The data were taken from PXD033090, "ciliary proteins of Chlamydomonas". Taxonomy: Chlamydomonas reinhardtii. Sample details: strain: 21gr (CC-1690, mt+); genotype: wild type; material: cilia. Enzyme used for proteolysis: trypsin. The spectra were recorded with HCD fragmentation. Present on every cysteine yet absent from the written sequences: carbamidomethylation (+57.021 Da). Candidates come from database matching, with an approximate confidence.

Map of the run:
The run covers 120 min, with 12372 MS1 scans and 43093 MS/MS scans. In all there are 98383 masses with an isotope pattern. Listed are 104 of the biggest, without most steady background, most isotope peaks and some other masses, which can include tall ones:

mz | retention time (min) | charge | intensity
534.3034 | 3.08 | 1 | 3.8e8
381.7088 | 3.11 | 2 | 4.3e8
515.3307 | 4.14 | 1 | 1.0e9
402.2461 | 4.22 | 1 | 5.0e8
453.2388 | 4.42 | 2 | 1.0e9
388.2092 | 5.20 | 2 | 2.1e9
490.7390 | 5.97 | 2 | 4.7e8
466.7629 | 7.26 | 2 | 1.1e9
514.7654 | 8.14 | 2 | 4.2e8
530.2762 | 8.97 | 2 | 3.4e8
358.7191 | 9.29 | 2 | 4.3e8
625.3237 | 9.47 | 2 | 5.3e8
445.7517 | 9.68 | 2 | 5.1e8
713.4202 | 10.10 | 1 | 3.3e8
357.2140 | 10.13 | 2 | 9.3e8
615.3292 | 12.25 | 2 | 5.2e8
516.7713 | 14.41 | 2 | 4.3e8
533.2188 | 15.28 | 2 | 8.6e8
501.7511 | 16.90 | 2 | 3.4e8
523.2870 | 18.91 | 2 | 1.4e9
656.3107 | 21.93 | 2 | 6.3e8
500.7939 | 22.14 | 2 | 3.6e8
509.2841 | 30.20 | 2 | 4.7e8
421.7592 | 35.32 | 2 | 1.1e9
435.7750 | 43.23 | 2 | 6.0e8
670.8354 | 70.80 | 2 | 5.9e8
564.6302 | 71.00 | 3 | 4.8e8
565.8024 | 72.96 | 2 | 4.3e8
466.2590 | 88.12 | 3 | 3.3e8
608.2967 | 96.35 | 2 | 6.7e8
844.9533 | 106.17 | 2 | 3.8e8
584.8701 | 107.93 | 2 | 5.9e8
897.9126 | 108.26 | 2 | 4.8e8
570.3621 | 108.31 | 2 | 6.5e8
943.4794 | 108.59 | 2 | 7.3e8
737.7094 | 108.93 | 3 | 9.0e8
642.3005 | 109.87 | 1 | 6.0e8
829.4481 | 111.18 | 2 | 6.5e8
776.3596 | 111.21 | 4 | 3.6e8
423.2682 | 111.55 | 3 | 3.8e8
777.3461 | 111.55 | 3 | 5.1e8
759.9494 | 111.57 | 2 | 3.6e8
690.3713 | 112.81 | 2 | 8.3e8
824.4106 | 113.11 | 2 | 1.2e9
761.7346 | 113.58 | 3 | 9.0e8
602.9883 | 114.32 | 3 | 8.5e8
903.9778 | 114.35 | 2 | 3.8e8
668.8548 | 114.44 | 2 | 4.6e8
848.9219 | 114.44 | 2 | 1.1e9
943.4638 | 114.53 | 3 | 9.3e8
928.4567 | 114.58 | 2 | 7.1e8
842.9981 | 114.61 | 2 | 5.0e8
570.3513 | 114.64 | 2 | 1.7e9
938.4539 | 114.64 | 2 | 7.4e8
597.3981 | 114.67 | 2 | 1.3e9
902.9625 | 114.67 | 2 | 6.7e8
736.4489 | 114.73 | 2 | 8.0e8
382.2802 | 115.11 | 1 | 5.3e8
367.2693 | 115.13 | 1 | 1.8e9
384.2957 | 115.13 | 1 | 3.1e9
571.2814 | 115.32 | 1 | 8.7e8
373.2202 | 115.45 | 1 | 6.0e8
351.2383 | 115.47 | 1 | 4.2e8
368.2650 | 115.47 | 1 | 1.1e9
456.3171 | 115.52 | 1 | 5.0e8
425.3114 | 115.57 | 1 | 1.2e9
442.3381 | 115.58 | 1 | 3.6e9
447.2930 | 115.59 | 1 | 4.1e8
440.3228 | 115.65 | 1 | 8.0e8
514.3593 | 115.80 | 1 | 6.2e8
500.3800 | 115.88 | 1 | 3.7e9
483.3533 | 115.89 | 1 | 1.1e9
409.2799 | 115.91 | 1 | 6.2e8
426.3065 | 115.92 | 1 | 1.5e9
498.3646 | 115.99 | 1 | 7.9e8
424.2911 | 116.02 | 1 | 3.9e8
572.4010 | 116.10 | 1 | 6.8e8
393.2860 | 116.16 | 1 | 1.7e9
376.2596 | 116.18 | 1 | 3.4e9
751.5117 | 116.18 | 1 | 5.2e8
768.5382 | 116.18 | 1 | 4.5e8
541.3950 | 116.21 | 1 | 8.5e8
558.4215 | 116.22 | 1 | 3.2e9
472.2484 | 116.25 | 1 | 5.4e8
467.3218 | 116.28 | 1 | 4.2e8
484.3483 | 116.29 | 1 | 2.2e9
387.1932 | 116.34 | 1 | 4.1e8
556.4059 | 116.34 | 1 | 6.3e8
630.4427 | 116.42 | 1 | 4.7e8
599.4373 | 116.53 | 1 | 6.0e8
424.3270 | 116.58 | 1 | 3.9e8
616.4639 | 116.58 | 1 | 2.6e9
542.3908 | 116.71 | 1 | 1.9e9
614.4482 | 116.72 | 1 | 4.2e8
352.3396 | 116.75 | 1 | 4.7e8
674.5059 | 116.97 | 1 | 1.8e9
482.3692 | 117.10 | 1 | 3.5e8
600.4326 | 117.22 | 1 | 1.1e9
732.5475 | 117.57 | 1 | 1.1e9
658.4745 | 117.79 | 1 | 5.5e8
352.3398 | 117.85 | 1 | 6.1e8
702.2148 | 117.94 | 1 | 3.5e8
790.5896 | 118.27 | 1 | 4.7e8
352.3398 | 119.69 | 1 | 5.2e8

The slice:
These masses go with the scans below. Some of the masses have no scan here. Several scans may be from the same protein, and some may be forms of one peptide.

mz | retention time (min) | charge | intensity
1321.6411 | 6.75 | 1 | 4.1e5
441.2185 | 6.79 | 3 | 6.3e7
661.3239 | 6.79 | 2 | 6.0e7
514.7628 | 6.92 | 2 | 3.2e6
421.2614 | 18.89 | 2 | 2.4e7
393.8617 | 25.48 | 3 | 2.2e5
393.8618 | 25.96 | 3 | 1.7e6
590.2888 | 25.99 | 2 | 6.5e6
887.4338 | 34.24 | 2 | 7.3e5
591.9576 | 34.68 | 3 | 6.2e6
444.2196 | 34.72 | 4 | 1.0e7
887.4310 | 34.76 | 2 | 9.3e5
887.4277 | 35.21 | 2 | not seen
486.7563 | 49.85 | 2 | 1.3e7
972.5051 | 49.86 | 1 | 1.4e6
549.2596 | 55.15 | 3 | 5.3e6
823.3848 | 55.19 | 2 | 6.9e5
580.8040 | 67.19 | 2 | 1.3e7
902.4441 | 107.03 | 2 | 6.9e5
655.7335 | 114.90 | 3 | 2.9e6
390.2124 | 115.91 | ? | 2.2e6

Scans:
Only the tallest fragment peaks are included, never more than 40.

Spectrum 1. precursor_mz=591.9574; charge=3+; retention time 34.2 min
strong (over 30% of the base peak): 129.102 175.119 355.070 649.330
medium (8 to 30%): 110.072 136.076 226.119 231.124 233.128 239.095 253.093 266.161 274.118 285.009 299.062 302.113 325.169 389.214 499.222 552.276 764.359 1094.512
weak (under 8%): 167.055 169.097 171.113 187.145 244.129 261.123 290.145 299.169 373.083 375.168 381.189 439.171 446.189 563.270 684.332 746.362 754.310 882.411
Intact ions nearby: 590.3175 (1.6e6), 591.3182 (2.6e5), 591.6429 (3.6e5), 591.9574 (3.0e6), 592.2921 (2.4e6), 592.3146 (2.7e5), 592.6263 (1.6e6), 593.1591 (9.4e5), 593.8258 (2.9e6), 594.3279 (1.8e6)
Interpreted peaks: 175.12: y1, 290.15: y2, 389.21: y3, 552.28: y4, 649.33: y5, 325.17: y5²⁺, 764.36: y6, 1094.51: y9, 266.16: b2, 381.19: b3, 882.41: b7, 563.27: b9²⁺, 233.13: internal PY-CO, 244.13: internal DK, 253.09: internal HD, 261.12: internal PY, 274.12: internal DW-CO, 302.11: internal DW, 439.17: internal HDW, 446.19: internal SDKD, 110.07: immonium H, 136.08: immonium Y
Candidates, best first:
1. KHDWISDKDPYVDR (prob. 0.99)
Protein: Uncharacterized protein (CHLRE_10g424250v5, A8ICC1)

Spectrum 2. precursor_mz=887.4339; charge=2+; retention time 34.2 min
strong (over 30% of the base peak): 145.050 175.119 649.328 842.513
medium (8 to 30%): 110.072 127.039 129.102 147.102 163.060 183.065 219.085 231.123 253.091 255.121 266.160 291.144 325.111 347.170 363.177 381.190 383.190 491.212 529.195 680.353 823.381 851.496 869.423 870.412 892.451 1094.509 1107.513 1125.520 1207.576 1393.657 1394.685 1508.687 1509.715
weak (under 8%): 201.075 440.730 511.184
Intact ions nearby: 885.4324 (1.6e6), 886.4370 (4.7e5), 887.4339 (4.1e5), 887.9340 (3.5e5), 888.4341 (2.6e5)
Same neutral mass as scan 1, in a different charge state and at about the same time. Shared peaks include that scan's b2, b3, y1, y5 and y9.
Interpreted peaks: 175.12: y1, 649.33: y5, 892.45: y7, 1094.51: y9, 1207.58: y10, 1393.66: y11, 1508.69: y12, 823.38: y13²⁺, 266.16: b2, 381.19: b3, 680.35: b5, 1125.52: b9, 363.18: b3-H2O, 1107.51: b9-H2O, 253.09: internal HD, 110.07: immonium H
Candidates, best first:
1. KHDWISDKDPYVDR (prob. 0.99)
Protein: Uncharacterized protein (CHLRE_10g424250v5, A8ICC1)

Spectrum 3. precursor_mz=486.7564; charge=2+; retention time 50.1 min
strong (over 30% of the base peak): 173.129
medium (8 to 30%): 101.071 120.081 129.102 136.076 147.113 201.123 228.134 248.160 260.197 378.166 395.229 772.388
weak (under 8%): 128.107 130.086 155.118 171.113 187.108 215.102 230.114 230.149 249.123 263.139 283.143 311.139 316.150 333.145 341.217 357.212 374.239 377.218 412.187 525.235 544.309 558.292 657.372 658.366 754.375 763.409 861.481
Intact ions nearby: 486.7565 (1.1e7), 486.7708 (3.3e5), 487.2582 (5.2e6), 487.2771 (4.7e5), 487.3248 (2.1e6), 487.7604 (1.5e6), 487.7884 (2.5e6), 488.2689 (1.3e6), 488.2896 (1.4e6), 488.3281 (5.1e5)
Interpreted peaks: 147.11: y1, 248.16: y2, 395.23: y3, 558.29: y4, 772.39: y6, 201.12: b2, 316.15: b3, 129.10: y1-H2O, 130.09: y1-NH3, 230.15: y2-H2O, 377.22: y3-H2O, 754.38: y6-H2O, 173.13: a2, 187.11: internal VD-CO, 215.10: internal VD, 249.12: internal FT, 263.14: internal VY, 283.14: internal YF-CO, 311.14: internal YF, 378.17: internal DVY, 412.19: internal YFT, 525.24: internal DVYF, 120.08: immonium F, 136.08: immonium Y
Candidates, best first:
1. TVDVYFTK (prob. 0.99)
Protein: Uncharacterized protein (CHLRE_10g424250v5, A8ICC1)

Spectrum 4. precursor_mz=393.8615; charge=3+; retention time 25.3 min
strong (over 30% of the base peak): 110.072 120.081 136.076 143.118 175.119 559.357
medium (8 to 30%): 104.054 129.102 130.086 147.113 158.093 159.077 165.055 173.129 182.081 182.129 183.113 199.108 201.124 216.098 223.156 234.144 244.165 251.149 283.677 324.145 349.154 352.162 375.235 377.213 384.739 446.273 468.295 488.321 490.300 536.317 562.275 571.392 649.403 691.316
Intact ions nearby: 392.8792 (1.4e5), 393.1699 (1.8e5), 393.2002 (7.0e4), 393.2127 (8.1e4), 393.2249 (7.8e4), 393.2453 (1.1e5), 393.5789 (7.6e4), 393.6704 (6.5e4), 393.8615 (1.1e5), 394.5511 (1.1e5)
Interpreted peaks: 147.11: y1, 234.14: y2, 129.10: y1-H2O, 130.09: y1-NH3, 158.09: b3-H2O²⁺, 120.08: immonium F, 136.08: immonium Y
Candidates, best first:
1. KGFYTSDFSK (prob. 0.60)
2. something unlisted (prob. 0.40)
Protein: Uncharacterized protein (CHLRE_10g424250v5, A8ICC1), if the peptide is right

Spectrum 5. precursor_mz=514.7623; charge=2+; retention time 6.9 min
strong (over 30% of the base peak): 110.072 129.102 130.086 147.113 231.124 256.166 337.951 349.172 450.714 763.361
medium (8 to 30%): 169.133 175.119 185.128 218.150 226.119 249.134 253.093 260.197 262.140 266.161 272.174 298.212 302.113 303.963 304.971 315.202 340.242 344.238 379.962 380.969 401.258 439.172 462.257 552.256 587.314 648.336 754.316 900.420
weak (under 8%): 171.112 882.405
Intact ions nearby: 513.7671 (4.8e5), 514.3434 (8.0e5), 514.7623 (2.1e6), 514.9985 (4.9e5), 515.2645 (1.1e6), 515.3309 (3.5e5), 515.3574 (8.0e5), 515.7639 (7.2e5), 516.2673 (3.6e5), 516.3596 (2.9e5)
Against scan 1, this peptide measures about 745.34 Da lighter. Shared peaks include that scan's b2 and b7. Moved by the same mass: that scan's y9 to 349.17 (y3 here).
Interpreted peaks: 147.11: y1, 262.14: y2, 349.17: y3, 462.26: y4, 648.34: y5, 763.36: y6, 900.42: y7, 450.71: y7²⁺, 266.16: b2, 882.41: b7, 129.10: y1-H2O, 130.09: y1-NH3, 249.13: b2-NH3, 253.09: internal HD, 302.11: internal DW, 439.17: internal HDW, 552.26: internal HDWI, 110.07: immonium H
Candidates, best first:
1. KHDWISDK (prob. 0.99)
Protein: Uncharacterized protein (CHLRE_10g424250v5, A8ICC1)

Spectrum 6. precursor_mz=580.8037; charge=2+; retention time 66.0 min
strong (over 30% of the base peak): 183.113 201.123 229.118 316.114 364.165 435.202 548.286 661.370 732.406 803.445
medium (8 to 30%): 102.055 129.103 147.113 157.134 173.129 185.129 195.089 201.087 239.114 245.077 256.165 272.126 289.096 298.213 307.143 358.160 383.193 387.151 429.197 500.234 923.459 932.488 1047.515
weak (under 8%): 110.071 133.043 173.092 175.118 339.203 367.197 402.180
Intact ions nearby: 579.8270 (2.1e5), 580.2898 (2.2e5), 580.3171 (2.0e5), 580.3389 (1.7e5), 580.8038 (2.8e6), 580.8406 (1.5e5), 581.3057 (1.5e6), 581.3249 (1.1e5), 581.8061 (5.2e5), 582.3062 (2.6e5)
Interpreted peaks: 147.11: y1, 307.14: y2, 364.17: y3, 435.20: y4, 548.29: y5, 661.37: y6, 732.41: y7, 803.45: y8, 932.49: y9, 1047.52: y10, 229.12: b2, 358.16: b3, 429.20: b4, 500.23: b5, 129.10: y1-H2O, 201.12: a2, 157.13: internal AI-CO, 173.09: internal EA-CO, 185.13: internal AI, 201.09: internal EA, 245.08: internal DE, 256.17: internal AAI, 272.13: internal EAA, 289.10: internal AGC, 298.21: internal AIL, 316.11: internal DEA, 387.15: internal DEAA, 402.18: internal LAGC, 102.06: immonium E, 133.04: immonium C(cam)
Candidates, best first:
1. LDEAAILAGCK (prob. 0.99)
Protein: Uncharacterized protein (CHLRE_10g424250v5, A8ICC1)

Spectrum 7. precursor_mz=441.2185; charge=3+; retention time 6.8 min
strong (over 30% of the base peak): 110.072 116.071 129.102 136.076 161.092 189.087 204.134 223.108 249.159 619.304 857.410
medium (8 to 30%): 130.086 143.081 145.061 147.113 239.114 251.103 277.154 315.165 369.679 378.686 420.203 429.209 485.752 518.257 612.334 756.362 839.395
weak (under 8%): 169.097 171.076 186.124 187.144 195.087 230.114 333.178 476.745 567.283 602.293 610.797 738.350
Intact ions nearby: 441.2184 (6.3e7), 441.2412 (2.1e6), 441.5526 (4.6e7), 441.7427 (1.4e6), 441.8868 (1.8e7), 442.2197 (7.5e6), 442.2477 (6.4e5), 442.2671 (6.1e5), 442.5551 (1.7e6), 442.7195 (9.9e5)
Interpreted peaks: 147.11: y1, 204.13: y2, 333.18: y3, 518.26: y5, 619.30: y6, 756.36: y7, 378.69: y7²⁺, 857.41: y8, 429.21: y8²⁺, 485.75: y9²⁺, 567.28: y10²⁺, 610.80: y11²⁺, 189.09: b2, 129.10: y1-H2O, 130.09: y1-NH3, 186.12: y2-H2O, 315.17: y3-H2O, 738.35: y7-H2O, 369.68: y7-H2O²⁺, 839.40: y8-H2O, 420.20: y8-H2O²⁺, 476.75: y9-H2O²⁺, 171.08: b2-H2O, 161.09: a2, 223.11: internal SY-CO, 239.11: internal TH, 249.16: internal YI-CO, 251.10: internal SY, 277.15: internal YI, 110.07: immonium H, 136.08: immonium Y
Candidates, best first:
1. TSYITHTGQEGK (prob. 0.99)
Protein: Uncharacterized protein (CHLRE_10g424250v5, A8ICC1)

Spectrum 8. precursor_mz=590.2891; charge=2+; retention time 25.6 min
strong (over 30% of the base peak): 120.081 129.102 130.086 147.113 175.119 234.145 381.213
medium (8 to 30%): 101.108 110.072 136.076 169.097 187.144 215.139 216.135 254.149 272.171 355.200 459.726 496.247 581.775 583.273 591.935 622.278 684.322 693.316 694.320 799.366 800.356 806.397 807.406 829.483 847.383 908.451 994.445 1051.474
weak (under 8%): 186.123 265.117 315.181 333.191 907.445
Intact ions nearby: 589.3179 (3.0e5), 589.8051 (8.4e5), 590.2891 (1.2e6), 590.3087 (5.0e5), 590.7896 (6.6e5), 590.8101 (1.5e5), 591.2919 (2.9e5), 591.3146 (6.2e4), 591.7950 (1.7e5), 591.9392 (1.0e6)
Interpreted peaks: 147.11: y1, 234.15: y2, 381.21: y3, 583.27: y5, 847.38: y7, 994.45: y8, 1051.47: y9, 186.12: b2, 333.19: b3, 799.37: b7, 129.10: y1-H2O, 130.09: y1-NH3, 216.14: y2-H2O, 169.10: b2-NH3, 315.18: b3-H2O, 101.11: a1, 581.78: precursor-NH3²⁺, 265.12: internal YT, 120.08: immonium F, 136.08: immonium Y
Candidates, best first:
1. KGFYTSDFSK (prob. 0.99)
Protein: Uncharacterized protein (CHLRE_10g424250v5, A8ICC1)
Looks chimeric with: ASITLAGTSSDR, charge 2, m/z 589.81; its peaks: 175.12: y1, 622.28: y6, 693.32: y7, 806.40: y8, 907.45: y9

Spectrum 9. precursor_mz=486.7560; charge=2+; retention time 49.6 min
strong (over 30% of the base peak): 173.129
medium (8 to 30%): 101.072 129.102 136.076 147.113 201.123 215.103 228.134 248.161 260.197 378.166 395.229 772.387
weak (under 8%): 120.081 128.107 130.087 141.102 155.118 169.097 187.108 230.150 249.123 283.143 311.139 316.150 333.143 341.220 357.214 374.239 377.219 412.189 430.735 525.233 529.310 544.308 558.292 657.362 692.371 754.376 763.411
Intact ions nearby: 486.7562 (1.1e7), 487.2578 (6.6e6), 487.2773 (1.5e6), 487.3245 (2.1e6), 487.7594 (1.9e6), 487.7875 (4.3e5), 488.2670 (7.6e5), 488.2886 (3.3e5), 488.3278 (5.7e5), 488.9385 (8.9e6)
The same precursor as scan 3. Shared peaks include scan 3's b2, b3, y1, y2, y3, y4 and y6.
Interpreted peaks: 147.11: y1, 248.16: y2, 395.23: y3, 558.29: y4, 657.36: y5, 772.39: y6, 201.12: b2, 316.15: b3, 129.10: y1-H2O, 130.09: y1-NH3, 230.15: y2-H2O, 377.22: y3-H2O, 754.38: y6-H2O, 173.13: a2, 187.11: internal VD-CO, 215.10: internal VD, 249.12: internal FT, 283.14: internal YF-CO, 311.14: internal YF, 378.17: internal DVY, 412.19: internal YFT, 525.23: internal DVYF, 120.08: immonium F, 136.08: immonium Y
Candidates, best first:
1. TVDVYFTK (prob. 0.99)
Protein: Uncharacterized protein (CHLRE_10g424250v5, A8ICC1)

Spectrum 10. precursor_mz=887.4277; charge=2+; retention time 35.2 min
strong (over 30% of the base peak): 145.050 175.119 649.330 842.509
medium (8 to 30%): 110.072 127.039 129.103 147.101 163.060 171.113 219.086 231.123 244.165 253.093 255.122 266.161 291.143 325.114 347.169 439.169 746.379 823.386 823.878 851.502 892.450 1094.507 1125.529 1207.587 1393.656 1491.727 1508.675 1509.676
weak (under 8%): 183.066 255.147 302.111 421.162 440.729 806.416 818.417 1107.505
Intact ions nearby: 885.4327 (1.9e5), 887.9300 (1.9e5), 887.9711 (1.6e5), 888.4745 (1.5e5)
The same neutral mass as scan 1, in a different charge state. The peaks in common include that scan's b2, y1, y5 and y9.
Interpreted peaks: 175.12: y1, 649.33: y5, 892.45: y7, 1094.51: y9, 1207.59: y10, 1393.66: y11, 1508.68: y12, 823.39: y13²⁺, 266.16: b2, 1125.53: b9, 1107.51: b9-H2O, 439.17: internal HDW, 110.07: immonium H, 1509.68: y12 M+1
Candidates, best first:
1. KHDWISDKDPYVDR (prob. 0.90)
Protein: Uncharacterized protein (CHLRE_10g424250v5, A8ICC1)

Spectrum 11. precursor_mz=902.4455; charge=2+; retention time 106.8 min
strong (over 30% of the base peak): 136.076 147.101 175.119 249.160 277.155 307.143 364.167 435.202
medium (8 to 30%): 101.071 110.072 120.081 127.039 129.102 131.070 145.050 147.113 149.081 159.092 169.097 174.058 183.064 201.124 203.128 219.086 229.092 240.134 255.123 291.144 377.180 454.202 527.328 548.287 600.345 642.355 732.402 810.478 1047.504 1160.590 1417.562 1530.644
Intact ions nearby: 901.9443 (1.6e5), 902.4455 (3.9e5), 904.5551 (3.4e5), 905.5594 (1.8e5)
Relative to scan 6, this peptide measures about 643.28 Da heavier. Shared peaks include that scan's y1, y2, y3, y4, y5, y7 and y10.
Interpreted peaks: 147.11: y1, 307.14: y2, 364.17: y3, 435.20: y4, 548.29: y5, 732.40: y7, 1047.50: y10, 1160.59: y11, 174.06: b1, 129.10: y1-H2O
Candidates, best first:
1. (ac)-MNNNKLDEAAILAGCK (prob. 0.98)
Protein: Uncharacterized protein (CHLRE_10g424250v5, A8ICC1)

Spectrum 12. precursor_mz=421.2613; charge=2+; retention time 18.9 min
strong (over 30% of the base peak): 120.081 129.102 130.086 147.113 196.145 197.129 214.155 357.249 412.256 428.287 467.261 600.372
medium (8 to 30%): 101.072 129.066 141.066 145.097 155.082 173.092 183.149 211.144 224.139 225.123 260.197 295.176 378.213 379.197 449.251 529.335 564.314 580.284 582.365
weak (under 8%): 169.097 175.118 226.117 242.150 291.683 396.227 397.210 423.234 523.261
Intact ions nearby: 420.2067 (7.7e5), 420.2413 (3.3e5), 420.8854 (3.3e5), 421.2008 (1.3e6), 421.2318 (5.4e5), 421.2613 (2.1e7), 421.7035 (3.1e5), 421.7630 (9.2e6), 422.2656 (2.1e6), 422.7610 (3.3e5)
Interpreted peaks: 147.11: y1, 260.20: y2, 357.25: y3, 428.29: y4, 529.34: y5, 600.37: y6, 242.15: b2, 129.10: y1-H2O, 130.09: y1-NH3, 582.37: y6-H2O, 291.68: y6-H2O²⁺, 224.14: b2-H2O, 225.12: b2-NH3, 295.18: b3-H2O, 396.23: b4-H2O, 397.21: b4-NH3, 467.26: b5-H2O, 564.31: b6-H2O, 101.07: a1, 214.16: a2, 412.26: precursor-H2O²⁺, 145.10: internal AT-CO, 155.08: internal AT-H2O, 169.10: internal AP, 173.09: internal AT, 183.15: internal PL-CO, 211.14: internal PL
Candidates, best first:
1. QLATAPLK (prob. 0.99)
Protein: Uncharacterized protein (CHLRE_10g424250v5, A8ICC1)

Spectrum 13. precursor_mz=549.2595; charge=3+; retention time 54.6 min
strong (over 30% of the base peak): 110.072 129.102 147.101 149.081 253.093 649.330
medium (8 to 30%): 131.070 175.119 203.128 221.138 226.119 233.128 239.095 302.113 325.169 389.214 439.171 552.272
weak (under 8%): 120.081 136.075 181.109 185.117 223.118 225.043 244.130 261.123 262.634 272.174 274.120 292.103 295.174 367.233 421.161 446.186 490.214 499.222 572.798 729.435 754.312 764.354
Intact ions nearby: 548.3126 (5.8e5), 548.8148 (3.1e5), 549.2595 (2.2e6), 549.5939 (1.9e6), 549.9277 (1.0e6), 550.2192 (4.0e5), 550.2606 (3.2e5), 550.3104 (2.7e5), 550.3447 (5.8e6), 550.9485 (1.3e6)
Compared with scan 10, the neutral mass is about 128.08 Da lighter. The peaks in common include scan 10's y1 and y5. Shifted by that mass: scan 10's y7 to 764.35 (y6 here).
Interpreted peaks: 175.12: y1, 389.21: y3, 552.27: y4, 649.33: y5, 325.17: y5²⁺, 764.35: y6, 253.09: b2, 439.17: b3, 754.31: b6, 499.22: b8²⁺, 421.16: b3-H2O, 490.21: b8-H2O²⁺, 233.13: internal PY-CO, 244.13: internal DK, 261.12: internal PY, 274.12: internal DW-CO, 302.11: internal DW, 446.19: internal SDKD, 110.07: immonium H, 136.08: immonium Y
Candidates, best first:
1. HDWISDKDPYVDR (prob. 0.99)
Protein: Uncharacterized protein (CHLRE_10g424250v5, A8ICC1)

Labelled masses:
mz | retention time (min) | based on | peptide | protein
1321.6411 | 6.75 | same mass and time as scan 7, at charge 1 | TSYITHTGQEGK | Uncharacterized protein (A8ICC1)
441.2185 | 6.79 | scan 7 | TSYITHTGQEGK | Uncharacterized protein (A8ICC1)
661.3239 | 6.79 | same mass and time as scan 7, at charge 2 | TSYITHTGQEGK | Uncharacterized protein (A8ICC1)
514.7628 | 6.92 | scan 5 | KHDWISDK | Uncharacterized protein (A8ICC1)
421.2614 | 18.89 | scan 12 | QLATAPLK | Uncharacterized protein (A8ICC1)
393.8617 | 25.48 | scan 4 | KGFYTSDFSK (uncertain) | Uncharacterized protein (A8ICC1), if the peptide is right
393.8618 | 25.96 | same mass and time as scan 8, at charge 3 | KGFYTSDFSK | Uncharacterized protein (A8ICC1)
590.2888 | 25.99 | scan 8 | KGFYTSDFSK | Uncharacterized protein (A8ICC1)
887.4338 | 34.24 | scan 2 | KHDWISDKDPYVDR | Uncharacterized protein (A8ICC1)
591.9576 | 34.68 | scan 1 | KHDWISDKDPYVDR | Uncharacterized protein (A8ICC1)
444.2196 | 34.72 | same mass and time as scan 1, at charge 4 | KHDWISDKDPYVDR | Uncharacterized protein (A8ICC1)
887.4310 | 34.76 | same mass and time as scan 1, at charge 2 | KHDWISDKDPYVDR | Uncharacterized protein (A8ICC1)
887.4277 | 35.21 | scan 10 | KHDWISDKDPYVDR | Uncharacterized protein (A8ICC1)
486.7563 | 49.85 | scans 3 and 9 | TVDVYFTK | Uncharacterized protein (A8ICC1)
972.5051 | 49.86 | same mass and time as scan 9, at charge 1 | TVDVYFTK | Uncharacterized protein (A8ICC1)
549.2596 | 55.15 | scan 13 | HDWISDKDPYVDR | Uncharacterized protein (A8ICC1)
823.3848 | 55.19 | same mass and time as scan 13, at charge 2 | HDWISDKDPYVDR | Uncharacterized protein (A8ICC1)
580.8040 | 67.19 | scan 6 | LDEAAILAGCK | Uncharacterized protein (A8ICC1)
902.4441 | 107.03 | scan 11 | (ac)-MNNNKLDEAAILAGCK | Uncharacterized protein (A8ICC1)
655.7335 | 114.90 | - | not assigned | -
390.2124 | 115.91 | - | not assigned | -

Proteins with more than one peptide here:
- Scans 1, 2, 3, 5, 6, 7, 8, 9, 10, 11, 12 and 13: 9 peptides of Uncharacterized protein (CHLRE_10g424250v5, A8ICC1). These scans cover residues 1-16, 22-33, 51-58, 62-83 and 95-104 of its 242 residues. Scan 4 may belong here too.